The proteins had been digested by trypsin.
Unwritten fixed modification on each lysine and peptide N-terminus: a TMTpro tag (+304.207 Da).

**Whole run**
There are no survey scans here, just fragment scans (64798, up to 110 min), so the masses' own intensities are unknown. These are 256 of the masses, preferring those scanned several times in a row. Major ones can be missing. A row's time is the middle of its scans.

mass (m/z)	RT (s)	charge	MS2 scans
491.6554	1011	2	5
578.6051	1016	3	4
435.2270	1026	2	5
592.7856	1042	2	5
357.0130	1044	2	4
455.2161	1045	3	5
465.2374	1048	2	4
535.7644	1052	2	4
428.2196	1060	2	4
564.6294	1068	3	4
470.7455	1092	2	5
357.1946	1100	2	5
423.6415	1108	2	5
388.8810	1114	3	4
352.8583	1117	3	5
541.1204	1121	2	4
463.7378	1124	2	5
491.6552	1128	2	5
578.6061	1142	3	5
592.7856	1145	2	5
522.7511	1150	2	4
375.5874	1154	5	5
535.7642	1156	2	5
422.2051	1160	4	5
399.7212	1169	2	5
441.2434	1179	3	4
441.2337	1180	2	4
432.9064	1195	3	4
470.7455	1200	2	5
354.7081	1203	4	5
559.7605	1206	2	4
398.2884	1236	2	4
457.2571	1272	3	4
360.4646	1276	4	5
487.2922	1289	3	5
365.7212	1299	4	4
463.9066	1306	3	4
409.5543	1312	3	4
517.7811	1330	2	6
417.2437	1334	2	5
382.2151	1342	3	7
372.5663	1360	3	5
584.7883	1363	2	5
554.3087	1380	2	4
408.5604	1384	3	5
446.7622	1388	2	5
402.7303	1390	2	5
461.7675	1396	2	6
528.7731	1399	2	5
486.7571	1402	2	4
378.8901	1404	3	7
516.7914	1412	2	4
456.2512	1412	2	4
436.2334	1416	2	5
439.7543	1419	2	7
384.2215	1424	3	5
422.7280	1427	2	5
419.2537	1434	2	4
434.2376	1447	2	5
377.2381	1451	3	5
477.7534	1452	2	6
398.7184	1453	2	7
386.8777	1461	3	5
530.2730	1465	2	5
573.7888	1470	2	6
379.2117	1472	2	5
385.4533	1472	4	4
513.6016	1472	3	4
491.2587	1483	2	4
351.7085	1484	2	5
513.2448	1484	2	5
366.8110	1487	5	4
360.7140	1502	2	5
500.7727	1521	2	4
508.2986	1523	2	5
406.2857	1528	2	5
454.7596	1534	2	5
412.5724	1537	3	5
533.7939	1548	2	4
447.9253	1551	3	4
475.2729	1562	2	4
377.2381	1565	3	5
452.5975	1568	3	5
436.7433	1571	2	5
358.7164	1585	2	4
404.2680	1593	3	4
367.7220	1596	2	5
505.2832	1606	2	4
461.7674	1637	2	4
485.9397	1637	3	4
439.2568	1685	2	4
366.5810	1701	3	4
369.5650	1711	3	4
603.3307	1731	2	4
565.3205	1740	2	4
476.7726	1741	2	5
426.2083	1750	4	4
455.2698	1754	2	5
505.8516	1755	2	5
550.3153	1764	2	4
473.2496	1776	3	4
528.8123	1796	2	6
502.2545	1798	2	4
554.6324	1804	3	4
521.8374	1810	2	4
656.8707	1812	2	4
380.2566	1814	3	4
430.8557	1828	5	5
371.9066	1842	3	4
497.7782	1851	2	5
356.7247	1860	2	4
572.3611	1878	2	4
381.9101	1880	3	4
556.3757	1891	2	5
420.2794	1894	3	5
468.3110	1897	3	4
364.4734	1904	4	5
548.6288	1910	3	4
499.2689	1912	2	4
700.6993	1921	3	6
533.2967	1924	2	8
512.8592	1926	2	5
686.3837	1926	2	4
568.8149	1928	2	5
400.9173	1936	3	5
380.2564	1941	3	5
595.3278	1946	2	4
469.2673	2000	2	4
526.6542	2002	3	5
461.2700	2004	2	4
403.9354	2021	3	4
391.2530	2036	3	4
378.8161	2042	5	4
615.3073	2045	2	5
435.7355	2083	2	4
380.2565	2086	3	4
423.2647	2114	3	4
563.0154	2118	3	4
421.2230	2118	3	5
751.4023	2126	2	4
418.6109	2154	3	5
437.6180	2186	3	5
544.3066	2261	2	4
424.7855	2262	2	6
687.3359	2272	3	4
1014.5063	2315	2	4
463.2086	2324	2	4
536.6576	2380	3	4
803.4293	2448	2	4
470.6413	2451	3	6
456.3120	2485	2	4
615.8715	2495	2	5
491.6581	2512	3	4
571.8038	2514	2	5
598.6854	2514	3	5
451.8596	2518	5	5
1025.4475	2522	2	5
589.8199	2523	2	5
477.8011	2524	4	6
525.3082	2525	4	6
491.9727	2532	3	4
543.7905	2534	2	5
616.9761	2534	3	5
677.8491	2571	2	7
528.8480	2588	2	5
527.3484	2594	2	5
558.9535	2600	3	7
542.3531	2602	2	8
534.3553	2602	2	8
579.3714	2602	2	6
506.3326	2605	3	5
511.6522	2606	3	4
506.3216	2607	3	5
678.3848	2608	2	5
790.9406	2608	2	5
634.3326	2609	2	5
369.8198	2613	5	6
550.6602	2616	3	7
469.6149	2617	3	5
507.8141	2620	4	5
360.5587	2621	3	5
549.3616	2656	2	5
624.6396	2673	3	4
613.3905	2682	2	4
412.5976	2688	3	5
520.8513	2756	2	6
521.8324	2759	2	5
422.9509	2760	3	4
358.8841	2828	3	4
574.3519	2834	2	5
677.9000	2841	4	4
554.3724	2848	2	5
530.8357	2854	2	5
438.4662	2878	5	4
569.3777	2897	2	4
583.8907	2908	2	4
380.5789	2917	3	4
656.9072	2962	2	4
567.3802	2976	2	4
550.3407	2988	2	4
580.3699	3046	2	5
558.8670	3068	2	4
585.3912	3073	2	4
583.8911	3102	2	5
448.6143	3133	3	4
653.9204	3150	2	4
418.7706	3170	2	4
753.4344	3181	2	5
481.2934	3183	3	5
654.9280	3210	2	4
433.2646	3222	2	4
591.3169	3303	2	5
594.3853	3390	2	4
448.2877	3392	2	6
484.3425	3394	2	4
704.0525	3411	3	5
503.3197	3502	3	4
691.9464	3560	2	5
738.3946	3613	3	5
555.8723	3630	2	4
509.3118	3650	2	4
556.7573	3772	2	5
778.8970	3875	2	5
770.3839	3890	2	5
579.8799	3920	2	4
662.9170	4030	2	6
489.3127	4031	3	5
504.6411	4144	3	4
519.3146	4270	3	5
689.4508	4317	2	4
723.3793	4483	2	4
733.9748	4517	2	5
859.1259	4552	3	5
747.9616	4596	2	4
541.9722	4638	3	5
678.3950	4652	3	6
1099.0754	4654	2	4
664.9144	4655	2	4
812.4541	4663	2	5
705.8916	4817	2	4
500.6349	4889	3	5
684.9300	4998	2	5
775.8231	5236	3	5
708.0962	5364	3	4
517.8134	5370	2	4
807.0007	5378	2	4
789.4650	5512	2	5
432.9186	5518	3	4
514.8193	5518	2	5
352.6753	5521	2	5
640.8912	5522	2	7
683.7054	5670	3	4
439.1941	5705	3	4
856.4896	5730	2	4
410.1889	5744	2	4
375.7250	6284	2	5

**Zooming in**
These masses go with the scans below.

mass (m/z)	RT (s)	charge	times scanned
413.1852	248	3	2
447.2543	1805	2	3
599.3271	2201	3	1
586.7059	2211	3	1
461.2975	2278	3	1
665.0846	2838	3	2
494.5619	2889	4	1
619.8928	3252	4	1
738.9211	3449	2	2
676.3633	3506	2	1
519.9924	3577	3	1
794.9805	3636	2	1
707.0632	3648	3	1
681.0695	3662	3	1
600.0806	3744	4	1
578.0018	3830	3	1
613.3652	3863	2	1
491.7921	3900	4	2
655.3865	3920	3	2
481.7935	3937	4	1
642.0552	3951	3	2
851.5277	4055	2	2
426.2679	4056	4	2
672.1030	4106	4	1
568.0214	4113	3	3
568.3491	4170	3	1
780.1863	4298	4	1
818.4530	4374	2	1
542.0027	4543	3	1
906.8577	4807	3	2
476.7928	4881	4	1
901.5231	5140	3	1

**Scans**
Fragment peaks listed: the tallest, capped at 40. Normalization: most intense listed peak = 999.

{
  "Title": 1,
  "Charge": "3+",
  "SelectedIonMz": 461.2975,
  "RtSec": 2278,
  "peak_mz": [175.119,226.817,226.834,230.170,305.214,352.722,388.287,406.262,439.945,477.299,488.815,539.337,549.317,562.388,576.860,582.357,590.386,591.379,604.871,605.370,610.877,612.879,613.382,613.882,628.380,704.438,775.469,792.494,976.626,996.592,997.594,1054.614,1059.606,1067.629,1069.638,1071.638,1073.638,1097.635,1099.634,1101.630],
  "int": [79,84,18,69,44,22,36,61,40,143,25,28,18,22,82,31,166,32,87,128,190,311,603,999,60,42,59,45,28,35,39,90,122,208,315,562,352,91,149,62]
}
Fragment annotation: 175.119 = y(1); 792.494 = y(4); 976.626 = y(6); 488.815 = y(6)^2; 406.262 = b(1); 477.299 = b(2); 590.386 = b(3); 775.469 = b(5); 704.438 = y(3)-NH3; 352.722 = y(3)-NH3^2; 562.388 = a(3); 305.214 = tag ion
Likeliest peptide: TALANKR
Certainty: 0.90

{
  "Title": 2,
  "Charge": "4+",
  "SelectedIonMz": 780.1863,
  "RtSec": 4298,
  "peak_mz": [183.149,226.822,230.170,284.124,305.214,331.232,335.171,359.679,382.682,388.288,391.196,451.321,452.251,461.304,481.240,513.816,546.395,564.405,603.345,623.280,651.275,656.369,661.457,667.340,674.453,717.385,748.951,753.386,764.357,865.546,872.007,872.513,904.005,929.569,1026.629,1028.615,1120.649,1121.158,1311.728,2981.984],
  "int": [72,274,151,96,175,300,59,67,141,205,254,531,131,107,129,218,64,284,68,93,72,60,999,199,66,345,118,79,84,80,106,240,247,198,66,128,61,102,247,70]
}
Fragment annotation: 451.321 = y(1); 564.405 = y(2); 661.457 = y(3); 331.232 = y(3)^2; 865.546 = y(5); 1028.615 = y(6); 1311.728 = y(9); 656.369 = y(9)^2; 872.513 = y(10)^2; 1120.649 = y(15)^2; 452.251 = b(1); 667.340 = b(3); 904.005 = b(11)^2; 546.395 = y(2)-H2O; 603.345 = b(3)-CH4SO; 717.385 = b(4)-CH4SO; 764.357 = b(4)-NH3; 284.124 = internal PGE; 481.240 = internal PPSAQ; 651.275 = internal PGEYGF; 674.453 = internal QIK; 929.569 = internal PSAQIK; 305.214 = tag ion; 1121.158 = y(15)^2 M+1
Likeliest peptide: M(ox)TNNPPSAQIKPGEYGFPLK
Certainty: 0.99

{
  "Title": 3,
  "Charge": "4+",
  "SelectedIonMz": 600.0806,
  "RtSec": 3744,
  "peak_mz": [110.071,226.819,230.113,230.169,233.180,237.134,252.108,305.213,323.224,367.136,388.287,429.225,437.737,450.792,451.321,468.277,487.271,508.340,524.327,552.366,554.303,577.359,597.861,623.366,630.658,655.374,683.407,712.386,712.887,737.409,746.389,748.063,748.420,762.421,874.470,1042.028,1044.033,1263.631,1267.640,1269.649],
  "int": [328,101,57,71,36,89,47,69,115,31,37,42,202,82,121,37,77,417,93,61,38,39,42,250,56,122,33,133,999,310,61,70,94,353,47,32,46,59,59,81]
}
Fragment annotation: 451.321 = y(1); 508.340 = y(2); 623.366 = y(3); 737.409 = y(4); 874.470 = y(5); 437.737 = y(5)^2; 487.271 = y(6)^2; 468.277 = b(1); 450.792 = b(2)^2; 524.327 = b(3)^2; 597.861 = b(4)^2; 655.374 = b(5)^2; 712.887 = b(6)^2; 762.421 = b(7)^2; 554.303 = b(8)^3; 630.658 = b(10)^3; 429.225 = y(5)-NH3^2; 237.134 = internal VH; 252.108 = internal HN; 367.136 = internal HNN(deam); 110.071 = Imm-H; 305.213 = tag ion
Likeliest peptide: YKFFDDVHNN(deam)GK
Certainty: 0.99

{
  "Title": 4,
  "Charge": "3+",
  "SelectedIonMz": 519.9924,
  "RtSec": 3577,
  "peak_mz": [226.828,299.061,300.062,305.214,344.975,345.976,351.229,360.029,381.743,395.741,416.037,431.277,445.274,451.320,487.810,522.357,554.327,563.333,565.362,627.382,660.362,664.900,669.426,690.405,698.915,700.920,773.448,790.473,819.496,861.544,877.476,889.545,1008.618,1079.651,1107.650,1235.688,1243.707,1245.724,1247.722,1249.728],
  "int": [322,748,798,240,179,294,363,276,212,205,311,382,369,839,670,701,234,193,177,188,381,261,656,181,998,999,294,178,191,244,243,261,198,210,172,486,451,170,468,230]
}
Fragment annotation: 451.320 = y(1); 522.357 = y(2); 669.426 = y(3); 790.473 = b(4); 395.741 = b(4)^2; 889.545 = b(5); 445.274 = b(5)^2; 1107.650 = b(7); 554.327 = b(7)^2; 1079.651 = y(7)-H2O; 660.362 = b(3)-NH3; 773.448 = b(4)-NH3; 861.544 = a(5); 305.214 = tag ion
Likeliest peptide: RDTLVFAK
Certainty: 0.50
Also possible: VTERVFAK 0.15
The evidence is split between these peptides.

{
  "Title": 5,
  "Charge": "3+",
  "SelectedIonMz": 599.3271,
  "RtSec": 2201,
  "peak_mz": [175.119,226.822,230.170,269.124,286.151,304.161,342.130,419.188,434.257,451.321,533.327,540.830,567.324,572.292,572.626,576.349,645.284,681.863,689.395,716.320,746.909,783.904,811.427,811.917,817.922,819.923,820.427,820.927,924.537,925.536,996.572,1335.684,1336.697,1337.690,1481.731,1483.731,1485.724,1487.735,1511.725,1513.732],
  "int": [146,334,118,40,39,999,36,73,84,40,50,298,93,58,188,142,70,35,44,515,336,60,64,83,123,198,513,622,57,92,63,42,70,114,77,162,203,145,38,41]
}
Fragment annotation: 175.119 = y(1); 304.161 = y(2); 419.188 = y(3); 645.284 = y(5); 716.320 = y(6); 681.863 = y(9)^2; 434.257 = b(1); 533.327 = b(2); 540.830 = b(4)^2; 576.349 = b(5)^2; 689.395 = b(7)^2; 746.909 = b(8)^2; 811.427 = b(9)^2; 286.151 = y(2)-H2O; 342.130 = internal PED
Likeliest peptide: EVKDAPEDER
Certainty: 0.99

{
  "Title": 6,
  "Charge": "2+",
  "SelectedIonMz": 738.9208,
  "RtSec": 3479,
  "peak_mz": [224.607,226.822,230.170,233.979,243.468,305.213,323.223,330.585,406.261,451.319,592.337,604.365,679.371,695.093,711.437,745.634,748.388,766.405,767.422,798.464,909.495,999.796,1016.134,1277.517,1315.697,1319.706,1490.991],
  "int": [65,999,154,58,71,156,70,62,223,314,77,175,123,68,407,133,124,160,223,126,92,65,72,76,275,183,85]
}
Fragment annotation: 451.319 = y(1); 711.437 = y(3); 798.464 = y(4); 406.261 = b(1); 592.337 = b(2); 679.371 = b(3); 766.405 = b(4); 748.388 = b(4)-H2O; 305.213 = tag ion
Likeliest peptide: TWSSPYK
Certainty: 0.80

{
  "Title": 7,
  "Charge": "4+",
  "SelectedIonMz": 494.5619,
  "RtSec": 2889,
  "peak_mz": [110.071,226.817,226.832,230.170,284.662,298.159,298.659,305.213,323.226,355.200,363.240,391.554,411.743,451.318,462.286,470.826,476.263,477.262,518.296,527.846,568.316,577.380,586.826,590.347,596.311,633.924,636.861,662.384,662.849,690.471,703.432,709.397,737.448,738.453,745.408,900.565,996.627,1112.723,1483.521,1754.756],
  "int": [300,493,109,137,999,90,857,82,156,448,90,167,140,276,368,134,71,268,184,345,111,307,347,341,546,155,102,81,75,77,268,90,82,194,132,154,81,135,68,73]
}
Fragment annotation: 451.318 = y(1); 470.826 = y(3)^2; 527.846 = y(4)^2; 577.380 = y(5)^2; 633.924 = y(6)^2; 690.471 = y(7)^2; 596.311 = b(3); 298.659 = b(3)^2; 709.397 = b(4); 355.200 = b(4)^2; 411.743 = b(5)^2; 518.296 = b(7)^2; 568.316 = a(3); 110.071 = Imm-H; 305.213 = tag ion
Likeliest peptide: D(-h2o)GHLIVNGKK
Certainty: 0.40

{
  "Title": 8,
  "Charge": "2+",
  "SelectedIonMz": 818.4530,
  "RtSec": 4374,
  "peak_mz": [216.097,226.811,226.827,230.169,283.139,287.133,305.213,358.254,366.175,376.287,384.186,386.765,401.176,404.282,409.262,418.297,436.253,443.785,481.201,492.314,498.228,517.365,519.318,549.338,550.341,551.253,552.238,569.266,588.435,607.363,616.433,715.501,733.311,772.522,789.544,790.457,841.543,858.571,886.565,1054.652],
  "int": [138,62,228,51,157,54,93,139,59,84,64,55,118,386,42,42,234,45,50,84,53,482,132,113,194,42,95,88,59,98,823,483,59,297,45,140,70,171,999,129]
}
Fragment annotation: 404.282 = b(1); 517.365 = b(2); 616.433 = b(3); 715.501 = b(4); 772.522 = b(5); 886.565 = b(6); 1054.652 = b(8); 733.311 = y(7)-NH3; 376.287 = a(1); 588.435 = a(3); 858.571 = a(6); 216.097 = internal NT; 283.139 = internal NPA; 287.133 = internal ANT; 384.186 = internal PANT; 401.176 = internal ANTN; 498.228 = internal PANTN; 569.266 = internal PANTNA; 305.213 = tag ion
Likeliest peptide: VLVVGNPANTNAY
Certainty: 0.99

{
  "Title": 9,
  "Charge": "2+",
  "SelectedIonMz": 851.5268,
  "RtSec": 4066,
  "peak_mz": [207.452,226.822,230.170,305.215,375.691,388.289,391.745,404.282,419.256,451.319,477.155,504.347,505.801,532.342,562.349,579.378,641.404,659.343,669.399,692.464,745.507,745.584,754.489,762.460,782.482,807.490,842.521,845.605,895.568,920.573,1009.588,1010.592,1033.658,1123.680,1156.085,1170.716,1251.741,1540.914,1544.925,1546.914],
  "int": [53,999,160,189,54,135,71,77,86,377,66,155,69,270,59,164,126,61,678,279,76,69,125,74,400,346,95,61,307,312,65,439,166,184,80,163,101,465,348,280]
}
Fragment annotation: 451.319 = y(1); 579.378 = y(2); 692.464 = y(3); 807.490 = y(4); 920.573 = y(5); 1033.658 = y(6); 1170.716 = y(7); 419.256 = b(2); 532.342 = b(3); 669.399 = b(4); 782.482 = b(5); 391.745 = b(5)^2; 895.568 = b(6); 1010.592 = b(7); 505.801 = b(7)^2; 1123.680 = b(8); 1251.741 = b(9); 504.347 = a(3); 641.404 = a(4); 754.489 = a(5); 842.521 = parent-H2O^2; 305.215 = tag ion
Likeliest peptide: GGIHIIDLQK
Certainty: 0.99

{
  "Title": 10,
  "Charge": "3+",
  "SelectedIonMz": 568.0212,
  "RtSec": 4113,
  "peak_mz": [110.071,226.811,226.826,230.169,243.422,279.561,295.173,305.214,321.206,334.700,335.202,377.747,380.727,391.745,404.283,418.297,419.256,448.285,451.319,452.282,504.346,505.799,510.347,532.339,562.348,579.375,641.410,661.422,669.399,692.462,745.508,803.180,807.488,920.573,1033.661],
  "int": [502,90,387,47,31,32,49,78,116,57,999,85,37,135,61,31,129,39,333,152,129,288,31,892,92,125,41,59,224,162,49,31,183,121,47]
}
Same neutral mass as scan 9, at another charge. The peaks in common include that scan's b(5)^2, b(7)^2, y(1), y(2), y(3), y(4), y(5) and y(6).
Fragment annotation: 451.319 = y(1); 579.375 = y(2); 692.462 = y(3); 807.488 = y(4); 920.573 = y(5); 1033.661 = y(6); 419.256 = b(2); 532.339 = b(3); 669.399 = b(4); 335.202 = b(4)^2; 391.745 = b(5)^2; 448.285 = b(6)^2; 505.799 = b(7)^2; 562.348 = b(8)^2; 504.346 = a(3); 110.071 = Imm-H; 305.214 = tag ion
Likeliest peptide: GGIHIIDLQK
Certainty: 0.99

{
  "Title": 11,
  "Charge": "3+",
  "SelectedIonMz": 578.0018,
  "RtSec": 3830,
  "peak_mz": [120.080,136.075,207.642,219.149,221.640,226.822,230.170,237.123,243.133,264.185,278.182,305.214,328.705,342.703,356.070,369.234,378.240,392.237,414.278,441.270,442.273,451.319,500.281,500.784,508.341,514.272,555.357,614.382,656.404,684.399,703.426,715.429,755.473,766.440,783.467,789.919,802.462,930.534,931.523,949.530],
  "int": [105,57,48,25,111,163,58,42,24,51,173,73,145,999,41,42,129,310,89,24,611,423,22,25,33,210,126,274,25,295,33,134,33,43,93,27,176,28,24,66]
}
Fragment annotation: 451.319 = y(1); 614.382 = y(2); 715.429 = y(3); 802.462 = y(4); 949.530 = y(5); 442.273 = b(1); 221.640 = b(1)^2; 555.357 = b(2); 278.182 = b(2)^2; 684.399 = b(3); 342.703 = b(3)^2; 783.467 = b(4); 392.237 = b(4)^2; 930.534 = b(5); 931.523 = y(5)-H2O; 500.281 = b(6)-H2O^2; 414.278 = a(1); 656.404 = a(3); 755.473 = a(4); 243.133 = internal LE; 120.080 = Imm-F; 136.075 = Imm-Y; 305.214 = tag ion; 500.784 = b(6)-H2O^2 M+1
Likeliest peptide: HLEVFSTYK
Certainty: 0.99

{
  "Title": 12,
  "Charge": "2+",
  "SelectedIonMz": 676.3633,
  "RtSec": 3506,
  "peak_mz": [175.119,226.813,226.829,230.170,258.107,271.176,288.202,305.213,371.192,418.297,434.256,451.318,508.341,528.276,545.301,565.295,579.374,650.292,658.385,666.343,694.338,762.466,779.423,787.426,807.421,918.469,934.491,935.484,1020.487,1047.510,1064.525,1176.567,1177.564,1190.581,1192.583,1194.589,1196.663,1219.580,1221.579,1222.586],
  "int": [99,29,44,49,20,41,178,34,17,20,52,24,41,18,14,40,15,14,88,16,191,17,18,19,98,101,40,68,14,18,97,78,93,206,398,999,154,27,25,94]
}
Fragment annotation: 175.119 = y(1); 288.202 = y(2); 545.301 = y(4); 658.385 = y(5); 787.426 = y(6); 918.469 = y(7); 434.256 = b(1); 565.295 = b(2); 694.338 = b(3); 807.421 = b(4); 935.484 = b(5); 1064.525 = b(6); 271.176 = y(2)-NH3; 528.276 = y(4)-NH3; 666.343 = a(3); 779.423 = a(4); 371.192 = internal EIQ; 305.213 = tag ion
Likeliest peptide: EMEIQELR
Certainty: 0.99

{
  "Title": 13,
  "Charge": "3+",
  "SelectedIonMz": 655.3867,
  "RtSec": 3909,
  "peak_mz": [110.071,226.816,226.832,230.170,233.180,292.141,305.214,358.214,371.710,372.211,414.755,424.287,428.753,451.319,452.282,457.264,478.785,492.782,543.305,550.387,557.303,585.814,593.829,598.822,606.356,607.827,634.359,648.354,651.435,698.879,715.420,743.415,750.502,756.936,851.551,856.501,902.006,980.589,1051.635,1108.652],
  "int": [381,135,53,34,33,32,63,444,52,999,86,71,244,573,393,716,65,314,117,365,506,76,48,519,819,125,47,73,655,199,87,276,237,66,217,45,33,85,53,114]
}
Fragment annotation: 451.319 = y(1); 550.387 = y(2); 651.435 = y(3); 750.502 = y(4); 851.551 = y(5); 980.589 = y(6); 1051.635 = y(7); 1108.652 = y(8); 756.936 = y(12)^2; 452.282 = b(1); 606.356 = b(3); 743.415 = b(4); 372.211 = b(4)^2; 856.501 = b(5); 428.753 = b(5)^2; 457.264 = b(6)^2; 492.782 = b(7)^2; 557.303 = b(8)^2; 607.827 = b(9)^2; 598.822 = b(9)-H2O^2; 648.354 = b(10)-H2O^2; 698.879 = b(11)-H2O^2; 424.287 = a(1); 715.420 = a(4); 292.141 = internal PGH; 110.071 = Imm-H; 305.214 = tag ion
Likeliest peptide: FPGHLGAETVTVK
Certainty: 0.99

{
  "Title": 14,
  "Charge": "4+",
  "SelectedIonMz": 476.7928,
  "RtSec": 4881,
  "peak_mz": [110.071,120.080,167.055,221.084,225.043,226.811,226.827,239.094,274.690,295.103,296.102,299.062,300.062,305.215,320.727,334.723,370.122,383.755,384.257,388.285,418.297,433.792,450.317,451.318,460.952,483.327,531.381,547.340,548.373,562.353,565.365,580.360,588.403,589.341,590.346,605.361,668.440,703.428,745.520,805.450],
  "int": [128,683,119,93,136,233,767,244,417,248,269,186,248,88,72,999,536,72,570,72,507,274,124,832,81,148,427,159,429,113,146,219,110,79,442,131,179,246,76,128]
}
Fragment annotation: 451.318 = y(1); 548.373 = y(2); 274.690 = y(2)^2; 418.297 = b(1); 531.381 = b(2); 668.440 = b(3); 334.723 = b(3)^2; 384.257 = b(4)^2; 433.792 = b(5)^2; 483.327 = b(6)^2; 605.361 = b(8)^2; 110.071 = Imm-H; 120.080 = Imm-F; 305.215 = tag ion
Likeliest peptide: IIHVVVEDFPK
Certainty: 0.99

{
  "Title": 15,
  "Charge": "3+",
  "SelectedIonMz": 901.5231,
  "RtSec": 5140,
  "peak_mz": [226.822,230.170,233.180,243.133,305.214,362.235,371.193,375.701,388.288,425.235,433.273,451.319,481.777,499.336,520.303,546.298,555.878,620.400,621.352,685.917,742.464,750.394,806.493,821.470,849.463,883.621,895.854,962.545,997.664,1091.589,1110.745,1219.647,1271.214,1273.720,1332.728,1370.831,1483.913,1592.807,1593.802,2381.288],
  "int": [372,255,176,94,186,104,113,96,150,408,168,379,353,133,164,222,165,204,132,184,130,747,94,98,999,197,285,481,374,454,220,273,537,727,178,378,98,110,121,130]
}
Fragment annotation: 451.319 = y(1); 883.621 = y(2); 997.664 = y(3); 499.336 = y(3)^2; 1110.745 = y(4); 555.878 = y(4)^2; 620.400 = y(5)^2; 1370.831 = y(6); 685.917 = y(6)^2; 1483.913 = y(7); 742.464 = y(7)^2; 806.493 = y(8)^2; 362.235 = b(1); 433.273 = b(2); 520.303 = b(3); 621.352 = b(4); 750.394 = b(5); 849.463 = b(6); 962.545 = b(7); 1091.589 = b(8); 1219.647 = b(9); 1332.728 = b(10); 1592.807 = b(12); 821.470 = a(6); 895.854 = parent-NH3^3; 243.133 = internal LE; 371.193 = internal LEQ; 305.214 = tag ion; 1593.802 = b(12) M+1
Likeliest peptide: GASTEVLEQIMELNKK
Certainty: 0.99

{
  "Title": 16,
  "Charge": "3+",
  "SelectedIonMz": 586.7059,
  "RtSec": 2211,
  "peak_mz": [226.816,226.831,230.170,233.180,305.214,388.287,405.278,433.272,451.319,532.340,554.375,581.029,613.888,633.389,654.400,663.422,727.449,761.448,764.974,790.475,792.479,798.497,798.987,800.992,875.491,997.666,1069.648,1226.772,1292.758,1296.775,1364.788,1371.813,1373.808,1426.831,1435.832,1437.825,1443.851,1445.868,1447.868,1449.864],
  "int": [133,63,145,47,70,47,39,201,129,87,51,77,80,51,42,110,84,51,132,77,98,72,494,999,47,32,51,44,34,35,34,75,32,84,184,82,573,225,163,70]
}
Fragment annotation: 451.319 = y(1); 997.666 = y(3); 1226.772 = y(5); 613.888 = y(5)^2; 663.422 = y(6)^2; 433.272 = b(1); 532.340 = b(2); 633.389 = b(3); 761.448 = b(4); 875.491 = b(5); 654.400 = b(6)^2; 405.278 = a(1); 581.029 = parent-NH3^3; 305.214 = tag ion
Likeliest peptide: QVTQNKK
Certainty: 0.99

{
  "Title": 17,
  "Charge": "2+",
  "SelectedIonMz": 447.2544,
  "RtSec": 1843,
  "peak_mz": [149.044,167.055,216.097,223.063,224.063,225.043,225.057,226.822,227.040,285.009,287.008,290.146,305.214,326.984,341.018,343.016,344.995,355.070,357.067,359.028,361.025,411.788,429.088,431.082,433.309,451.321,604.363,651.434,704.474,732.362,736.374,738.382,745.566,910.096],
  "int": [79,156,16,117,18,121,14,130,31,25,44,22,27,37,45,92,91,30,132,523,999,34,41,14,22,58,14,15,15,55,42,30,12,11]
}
Fragment annotation: nothing assigned
Likeliest peptide: unassigned

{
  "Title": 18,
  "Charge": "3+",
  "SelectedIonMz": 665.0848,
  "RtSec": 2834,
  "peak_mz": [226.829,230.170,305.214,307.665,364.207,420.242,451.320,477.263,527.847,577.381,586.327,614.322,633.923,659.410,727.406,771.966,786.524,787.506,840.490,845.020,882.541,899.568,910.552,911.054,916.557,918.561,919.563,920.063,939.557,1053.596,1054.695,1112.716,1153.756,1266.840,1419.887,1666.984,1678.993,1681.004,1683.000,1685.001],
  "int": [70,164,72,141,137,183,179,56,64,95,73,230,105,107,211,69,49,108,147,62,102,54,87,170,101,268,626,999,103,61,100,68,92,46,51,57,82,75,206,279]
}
Fragment annotation: 451.320 = y(1); 1054.695 = y(4); 527.847 = y(4)^2; 1153.756 = y(5); 577.381 = y(5)^2; 1266.840 = y(6); 633.923 = y(6)^2; 787.506 = y(9)^2; 420.242 = b(1); 477.263 = b(2); 614.322 = b(3); 307.665 = b(3)^2; 727.406 = b(4); 364.207 = b(4)^2; 840.490 = b(5); 939.557 = b(6); 1053.596 = b(7); 771.966 = b(9)^2; 586.327 = a(3); 659.410 = parent-NH3^3; 305.214 = tag ion
Likeliest peptide: DGHLIVNGKK
Certainty: 0.99

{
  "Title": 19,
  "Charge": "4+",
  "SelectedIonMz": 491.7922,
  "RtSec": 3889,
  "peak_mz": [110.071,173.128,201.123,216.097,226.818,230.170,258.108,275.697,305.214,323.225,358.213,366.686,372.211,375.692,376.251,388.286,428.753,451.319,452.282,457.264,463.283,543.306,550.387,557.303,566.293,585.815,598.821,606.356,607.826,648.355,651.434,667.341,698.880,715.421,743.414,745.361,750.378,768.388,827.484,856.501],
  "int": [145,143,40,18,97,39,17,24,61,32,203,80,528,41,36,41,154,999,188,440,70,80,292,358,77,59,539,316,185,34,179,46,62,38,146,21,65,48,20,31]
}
The same neutral mass as scan 13, at another charge and at about the same time. Shared peaks include scan 13's b(5), b(5)^2, b(6)^2, b(8)^2, b(9)^2, y(1), y(2) and y(3).
Fragment annotation: 451.319 = y(1); 550.387 = y(2); 275.697 = y(2)^2; 651.434 = y(3); 452.282 = b(1); 606.356 = b(3); 743.414 = b(4); 372.211 = b(4)^2; 856.501 = b(5); 428.753 = b(5)^2; 457.264 = b(6)^2; 557.303 = b(8)^2; 607.826 = b(9)^2; 598.821 = b(9)-H2O^2; 648.355 = b(10)-H2O^2; 698.880 = b(11)-H2O^2; 715.421 = a(4); 173.128 = internal TV-CO; 201.123 = internal TV; 258.108 = internal GAE; 110.071 = Imm-H; 305.214 = tag ion
Likeliest peptide: FPGHLGAETVTVK
Certainty: 0.99

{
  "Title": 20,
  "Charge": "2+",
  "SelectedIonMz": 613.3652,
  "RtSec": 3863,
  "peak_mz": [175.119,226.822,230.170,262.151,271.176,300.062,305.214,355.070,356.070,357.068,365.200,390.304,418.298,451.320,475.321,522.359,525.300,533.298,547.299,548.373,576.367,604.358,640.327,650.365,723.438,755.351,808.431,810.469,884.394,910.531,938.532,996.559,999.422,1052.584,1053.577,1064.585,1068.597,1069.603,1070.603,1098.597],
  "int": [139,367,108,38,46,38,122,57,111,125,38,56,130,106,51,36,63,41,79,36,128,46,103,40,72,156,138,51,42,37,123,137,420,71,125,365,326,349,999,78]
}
Fragment annotation: 175.119 = y(1); 650.365 = y(5); 808.431 = y(7); 418.298 = b(1); 475.321 = b(2); 576.367 = b(3); 723.438 = b(4); 810.469 = b(5); 938.532 = b(6); 271.176 = y(2)-NH3; 390.304 = a(1); 548.373 = a(3); 910.531 = a(6); 604.358 = parent-H2O^2; 305.214 = tag ion
Likeliest peptide: LGTFSQIR
Certainty: 0.99

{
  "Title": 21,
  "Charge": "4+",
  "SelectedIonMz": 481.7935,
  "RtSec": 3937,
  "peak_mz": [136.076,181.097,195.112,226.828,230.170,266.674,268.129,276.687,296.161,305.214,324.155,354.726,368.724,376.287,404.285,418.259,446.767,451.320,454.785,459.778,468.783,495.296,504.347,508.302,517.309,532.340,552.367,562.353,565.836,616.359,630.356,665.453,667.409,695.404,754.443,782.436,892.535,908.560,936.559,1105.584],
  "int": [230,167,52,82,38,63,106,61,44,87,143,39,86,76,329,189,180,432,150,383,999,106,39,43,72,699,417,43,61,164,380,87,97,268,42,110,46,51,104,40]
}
Fragment annotation: 451.320 = y(1); 552.367 = y(2); 276.687 = y(2)^2; 665.453 = y(3); 368.724 = b(4)^2; 418.259 = b(5)^2; 936.559 = b(6); 468.783 = b(6)^2; 517.309 = b(7)^2; 565.836 = b(8)^2; 630.356 = b(9)^2; 695.404 = y(10)-NH3^2; 459.778 = b(6)-H2O^2; 508.302 = b(7)-H2O^2; 908.560 = a(6); 195.112 = internal PP; 296.161 = internal TPP; 324.155 = internal PPE; 305.214 = tag ion
Likeliest peptide: RGFAVTPPELTK
Certainty: 0.99

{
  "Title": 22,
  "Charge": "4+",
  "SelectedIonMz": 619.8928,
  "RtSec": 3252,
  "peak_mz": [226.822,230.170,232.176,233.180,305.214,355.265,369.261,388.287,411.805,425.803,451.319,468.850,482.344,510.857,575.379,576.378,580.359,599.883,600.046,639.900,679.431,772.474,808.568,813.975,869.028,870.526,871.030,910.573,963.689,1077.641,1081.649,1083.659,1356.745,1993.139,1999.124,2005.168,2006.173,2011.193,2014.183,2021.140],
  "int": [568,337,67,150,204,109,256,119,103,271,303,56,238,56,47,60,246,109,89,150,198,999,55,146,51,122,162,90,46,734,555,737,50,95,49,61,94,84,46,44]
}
Fragment annotation: 451.319 = y(1); 580.359 = y(2); 679.431 = y(3); 599.883 = y(5)^2; 813.975 = y(9)^2; 870.526 = y(10)^2; 369.261 = b(1)^2; 425.803 = b(2)^2; 963.689 = b(3); 482.344 = b(3)^2; 510.857 = b(4)^2; 575.379 = b(5)^2; 639.900 = b(6)^2; 600.046 = b(8)^3; 305.214 = tag ion; 871.030 = y(10)^2 M+1
Likeliest peptide: KIIGEESKVEK
Certainty: 0.99

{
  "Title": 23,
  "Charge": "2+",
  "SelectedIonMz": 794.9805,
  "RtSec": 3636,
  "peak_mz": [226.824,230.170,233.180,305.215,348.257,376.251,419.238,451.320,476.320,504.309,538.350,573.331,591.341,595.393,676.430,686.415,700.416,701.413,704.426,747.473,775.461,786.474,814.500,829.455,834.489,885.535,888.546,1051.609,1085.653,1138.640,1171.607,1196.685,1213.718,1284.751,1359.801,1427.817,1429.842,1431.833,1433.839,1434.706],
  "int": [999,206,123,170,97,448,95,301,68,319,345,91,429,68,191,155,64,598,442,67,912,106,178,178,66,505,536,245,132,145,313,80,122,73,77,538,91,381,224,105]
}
Fragment annotation: 451.320 = y(1); 538.350 = y(2); 701.413 = y(3); 814.500 = y(4); 885.535 = y(5); 1085.653 = y(7); 1213.718 = y(8); 376.251 = b(1); 504.309 = b(2); 591.341 = b(3); 704.426 = b(4); 775.461 = b(5); 888.546 = b(6); 1051.609 = b(7); 1138.640 = b(8); 1196.685 = y(8)-NH3; 573.331 = b(3)-H2O; 686.415 = b(4)-H2O; 348.257 = a(1); 676.430 = a(4); 747.473 = a(5); 786.474 = parent-NH3^2; 305.215 = tag ion
Likeliest peptide: AQSIAIYSK
Certainty: 0.99

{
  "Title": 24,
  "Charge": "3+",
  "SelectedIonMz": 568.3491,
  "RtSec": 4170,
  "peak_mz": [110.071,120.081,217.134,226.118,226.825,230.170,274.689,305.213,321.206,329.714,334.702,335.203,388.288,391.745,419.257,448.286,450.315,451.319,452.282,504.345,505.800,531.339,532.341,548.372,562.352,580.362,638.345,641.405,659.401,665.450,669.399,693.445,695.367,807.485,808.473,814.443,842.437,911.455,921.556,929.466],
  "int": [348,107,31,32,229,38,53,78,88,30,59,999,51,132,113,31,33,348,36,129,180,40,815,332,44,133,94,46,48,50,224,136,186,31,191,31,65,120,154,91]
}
Against scan 10, the neutral mass is about 0.98 Da heavier. Recurring here: scan 10's b(2), b(3), b(4), b(4)^2, b(5)^2, b(6)^2, b(7)^2 and y(1). Shifted by that mass: that scan's y(2) to 580.362, y(3) to 693.445, y(4) to 808.473, y(5) to 921.556.
Fragment annotation: 451.319 = y(1); 580.362 = y(2); 693.445 = y(3); 808.473 = y(4); 921.556 = y(5); 419.257 = b(2); 532.341 = b(3); 669.399 = b(4); 335.203 = b(4)^2; 391.745 = b(5)^2; 448.286 = b(6)^2; 505.800 = b(7)^2; 562.352 = y(2)-H2O; 504.345 = a(3); 641.405 = a(4); 110.071 = Imm-H; 305.213 = tag ion
Likeliest peptide: GGIHIIDLQ(deam)K
Certainty: 0.99

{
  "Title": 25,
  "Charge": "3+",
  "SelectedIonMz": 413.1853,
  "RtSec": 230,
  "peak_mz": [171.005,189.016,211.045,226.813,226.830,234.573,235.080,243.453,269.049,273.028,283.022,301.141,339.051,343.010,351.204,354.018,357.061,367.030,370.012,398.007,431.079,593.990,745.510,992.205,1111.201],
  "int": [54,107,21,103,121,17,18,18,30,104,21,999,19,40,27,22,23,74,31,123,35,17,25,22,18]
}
Fragment annotation: nothing assigned
Likeliest peptide: no confident match

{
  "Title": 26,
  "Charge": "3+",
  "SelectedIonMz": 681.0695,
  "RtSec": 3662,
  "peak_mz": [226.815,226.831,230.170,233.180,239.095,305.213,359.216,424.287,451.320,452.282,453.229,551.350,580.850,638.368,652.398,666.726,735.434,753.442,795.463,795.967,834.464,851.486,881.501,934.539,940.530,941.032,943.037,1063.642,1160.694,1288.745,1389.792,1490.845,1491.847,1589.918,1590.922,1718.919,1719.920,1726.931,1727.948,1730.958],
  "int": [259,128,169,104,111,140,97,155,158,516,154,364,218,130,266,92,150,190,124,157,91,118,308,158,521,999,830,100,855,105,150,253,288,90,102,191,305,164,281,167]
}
Fragment annotation: 851.486 = y(4); 1063.642 = y(6); 1160.694 = y(7); 580.850 = y(7)^2; 1288.745 = y(8); 1389.792 = y(9); 1490.845 = y(10); 1589.918 = y(11); 795.463 = y(11)^2; 452.282 = b(1); 551.350 = b(2); 652.398 = b(3); 753.442 = b(4); 881.501 = b(5); 834.464 = y(4)-NH3; 735.434 = b(4)-H2O; 424.287 = a(1); 305.213 = tag ion; 795.967 = y(11)^2 M+1; 1491.847 = y(10) M+1; 1590.922 = y(11) M+1
Likeliest peptide: FVTTQPVIEKDR
Certainty: 0.99

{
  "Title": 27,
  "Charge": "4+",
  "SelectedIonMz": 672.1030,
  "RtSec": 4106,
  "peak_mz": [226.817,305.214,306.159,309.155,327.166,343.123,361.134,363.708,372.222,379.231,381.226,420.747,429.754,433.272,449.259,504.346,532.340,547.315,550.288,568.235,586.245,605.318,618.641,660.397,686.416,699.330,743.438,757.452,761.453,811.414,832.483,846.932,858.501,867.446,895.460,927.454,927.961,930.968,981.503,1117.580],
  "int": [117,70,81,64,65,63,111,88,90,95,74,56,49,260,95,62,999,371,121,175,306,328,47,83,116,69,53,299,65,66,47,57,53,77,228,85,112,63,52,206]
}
Fragment annotation: 306.159 = y(2); 867.446 = y(7); 605.318 = y(9)^2; 927.454 = y(15)^2; 618.641 = y(15)^3; 433.272 = b(1); 547.315 = b(2); 660.397 = b(3); 761.453 = b(4); 832.483 = b(5); 327.166 = y(5)-H2O^2; 895.460 = y(15)-CH4SO^2; 743.438 = b(4)-H2O; 1117.580 = b(17)-NH3^2; 305.214 = tag ion; 927.961 = y(15)^2 M+1
Likeliest peptide: QNLTAPATM(ox)IDWRPVVHEMR
Certainty: 0.90

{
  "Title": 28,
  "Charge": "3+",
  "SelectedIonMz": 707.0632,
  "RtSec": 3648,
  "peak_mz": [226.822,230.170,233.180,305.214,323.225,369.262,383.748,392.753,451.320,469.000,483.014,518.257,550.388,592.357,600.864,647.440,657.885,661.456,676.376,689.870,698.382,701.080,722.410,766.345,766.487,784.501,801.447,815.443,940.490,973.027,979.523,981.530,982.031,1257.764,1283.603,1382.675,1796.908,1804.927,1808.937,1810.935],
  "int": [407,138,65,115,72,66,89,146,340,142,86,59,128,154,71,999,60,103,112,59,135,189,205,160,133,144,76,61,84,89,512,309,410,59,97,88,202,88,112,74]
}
Fragment annotation: 676.376 = y(5); 1283.603 = y(10); 1382.675 = y(11); 369.262 = b(1)^2; 600.864 = b(5)^2; 657.885 = b(6)^2; 722.410 = b(7)^2; 815.443 = b(8)^2; 973.027 = b(11)^2; 592.357 = b(5)-NH3^2; 305.214 = tag ion
Likeliest peptide: KVSNYNEWITTR
Certainty: 0.99

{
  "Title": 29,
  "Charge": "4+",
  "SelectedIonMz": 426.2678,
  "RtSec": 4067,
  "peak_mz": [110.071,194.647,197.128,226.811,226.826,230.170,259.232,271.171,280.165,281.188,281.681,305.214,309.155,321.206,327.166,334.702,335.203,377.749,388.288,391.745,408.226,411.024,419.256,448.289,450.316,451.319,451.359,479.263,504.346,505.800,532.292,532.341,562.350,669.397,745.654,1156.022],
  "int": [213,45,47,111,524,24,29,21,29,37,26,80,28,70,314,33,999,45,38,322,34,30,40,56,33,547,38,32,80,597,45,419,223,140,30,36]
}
The same neutral mass as scan 10, at another charge. Shared peaks include scan 10's b(2), b(3), b(4), b(4)^2, b(5)^2, b(6)^2, b(7)^2 and y(1).
Fragment annotation: 451.319 = y(1); 419.256 = b(2); 532.341 = b(3); 669.397 = b(4); 335.203 = b(4)^2; 391.745 = b(5)^2; 448.289 = b(6)^2; 505.800 = b(7)^2; 281.681 = y(2)-NH3^2; 504.346 = a(3); 479.263 = internal HIID; 110.071 = Imm-H; 305.214 = tag ion
Likeliest peptide: GGIHIIDLQK
Certainty: 0.99

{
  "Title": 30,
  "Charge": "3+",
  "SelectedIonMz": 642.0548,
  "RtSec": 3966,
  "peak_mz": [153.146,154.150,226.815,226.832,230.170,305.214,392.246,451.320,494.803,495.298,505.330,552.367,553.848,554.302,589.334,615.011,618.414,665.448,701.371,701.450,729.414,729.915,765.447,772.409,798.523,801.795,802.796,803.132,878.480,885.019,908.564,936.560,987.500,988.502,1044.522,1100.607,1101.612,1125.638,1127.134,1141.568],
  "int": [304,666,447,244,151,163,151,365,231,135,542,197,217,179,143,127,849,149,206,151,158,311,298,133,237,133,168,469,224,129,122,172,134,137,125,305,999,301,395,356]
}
The same neutral mass as scan 21, at another charge and at about the same time. The peaks in common include scan 21's b(6), y(1), y(2) and y(3).
Fragment annotation: 451.320 = y(1); 552.367 = y(2); 665.448 = y(3); 494.803 = y(6)^2; 936.560 = b(6); 908.564 = a(6); 305.214 = tag ion
Likeliest peptide: RGFAVTPPELTK
Certainty: 0.90

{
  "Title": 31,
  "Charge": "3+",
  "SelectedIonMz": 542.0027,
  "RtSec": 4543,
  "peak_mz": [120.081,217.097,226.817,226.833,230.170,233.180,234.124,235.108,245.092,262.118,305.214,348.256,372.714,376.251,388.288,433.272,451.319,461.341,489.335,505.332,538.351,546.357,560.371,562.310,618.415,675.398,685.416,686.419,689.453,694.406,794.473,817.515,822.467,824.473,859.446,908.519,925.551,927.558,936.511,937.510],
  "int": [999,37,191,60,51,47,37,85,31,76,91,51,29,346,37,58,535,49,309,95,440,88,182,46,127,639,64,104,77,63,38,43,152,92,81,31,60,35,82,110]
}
Fragment annotation: 451.319 = y(1); 694.406 = y(3); 505.332 = b(2); 618.415 = b(3); 689.453 = b(4); 817.515 = b(5); 305.214 = tag ion
Likeliest peptide: SLLAQLDQK
Certainty: 0.98

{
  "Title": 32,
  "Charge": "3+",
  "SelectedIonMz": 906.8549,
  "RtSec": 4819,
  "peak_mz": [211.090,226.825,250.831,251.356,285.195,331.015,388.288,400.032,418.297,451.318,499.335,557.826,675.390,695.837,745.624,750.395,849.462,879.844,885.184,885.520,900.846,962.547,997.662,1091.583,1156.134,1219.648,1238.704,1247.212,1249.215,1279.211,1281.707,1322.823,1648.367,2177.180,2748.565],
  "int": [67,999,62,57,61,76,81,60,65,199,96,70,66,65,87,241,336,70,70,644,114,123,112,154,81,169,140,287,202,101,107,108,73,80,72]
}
Relative to scan 15, this peptide measures about 16.00 Da heavier. The peaks in common include scan 15's b(5), b(6), b(7), b(8), b(9), y(1), y(3) and y(3)^2.
Fragment annotation: 451.318 = y(1); 997.662 = y(3); 499.335 = y(3)^2; 750.395 = b(5); 849.462 = b(6); 962.547 = b(7); 1091.583 = b(8); 1219.648 = b(9); 1322.823 = y(6)-CH4SO; 885.520 = parent-CH4SO^3; 900.846 = parent-H2O^3
Likeliest peptide: GASTEVLEQIM(ox)ELNKK
Certainty: 0.90

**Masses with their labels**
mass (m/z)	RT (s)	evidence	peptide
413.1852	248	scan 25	unlabelled
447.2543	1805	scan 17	unlabelled
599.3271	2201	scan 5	EVKDAPEDER
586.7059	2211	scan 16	QVTQNKK
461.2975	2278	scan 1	TALANKR
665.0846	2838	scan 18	DGHLIVNGKK
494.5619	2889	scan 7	D(-h2o)GHLIVNGKK (only a guess)
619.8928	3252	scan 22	KIIGEESKVEK
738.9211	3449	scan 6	TWSSPYK (uncertain)
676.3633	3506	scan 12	EMEIQELR
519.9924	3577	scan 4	RDTLVFAK (only a guess)
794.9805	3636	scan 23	AQSIAIYSK
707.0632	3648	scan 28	KVSNYNEWITTR
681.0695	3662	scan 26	FVTTQPVIEKDR
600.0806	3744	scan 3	YKFFDDVHNN(deam)GK
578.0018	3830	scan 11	HLEVFSTYK
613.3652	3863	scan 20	LGTFSQIR
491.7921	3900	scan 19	FPGHLGAETVTVK
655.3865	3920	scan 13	FPGHLGAETVTVK
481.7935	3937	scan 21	RGFAVTPPELTK
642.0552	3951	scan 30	RGFAVTPPELTK
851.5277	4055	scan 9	GGIHIIDLQK
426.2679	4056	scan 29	GGIHIIDLQK
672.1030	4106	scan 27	QNLTAPATM(ox)IDWRPVVHEMR
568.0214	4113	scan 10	GGIHIIDLQK
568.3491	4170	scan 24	GGIHIIDLQ(deam)K
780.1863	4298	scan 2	M(ox)TNNPPSAQIKPGEYGFPLK
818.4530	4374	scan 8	VLVVGNPANTNAY
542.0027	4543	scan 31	SLLAQLDQK
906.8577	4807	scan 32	GASTEVLEQIM(ox)ELNKK
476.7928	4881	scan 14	IIHVVVEDFPK
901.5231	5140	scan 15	GASTEVLEQIMELNKK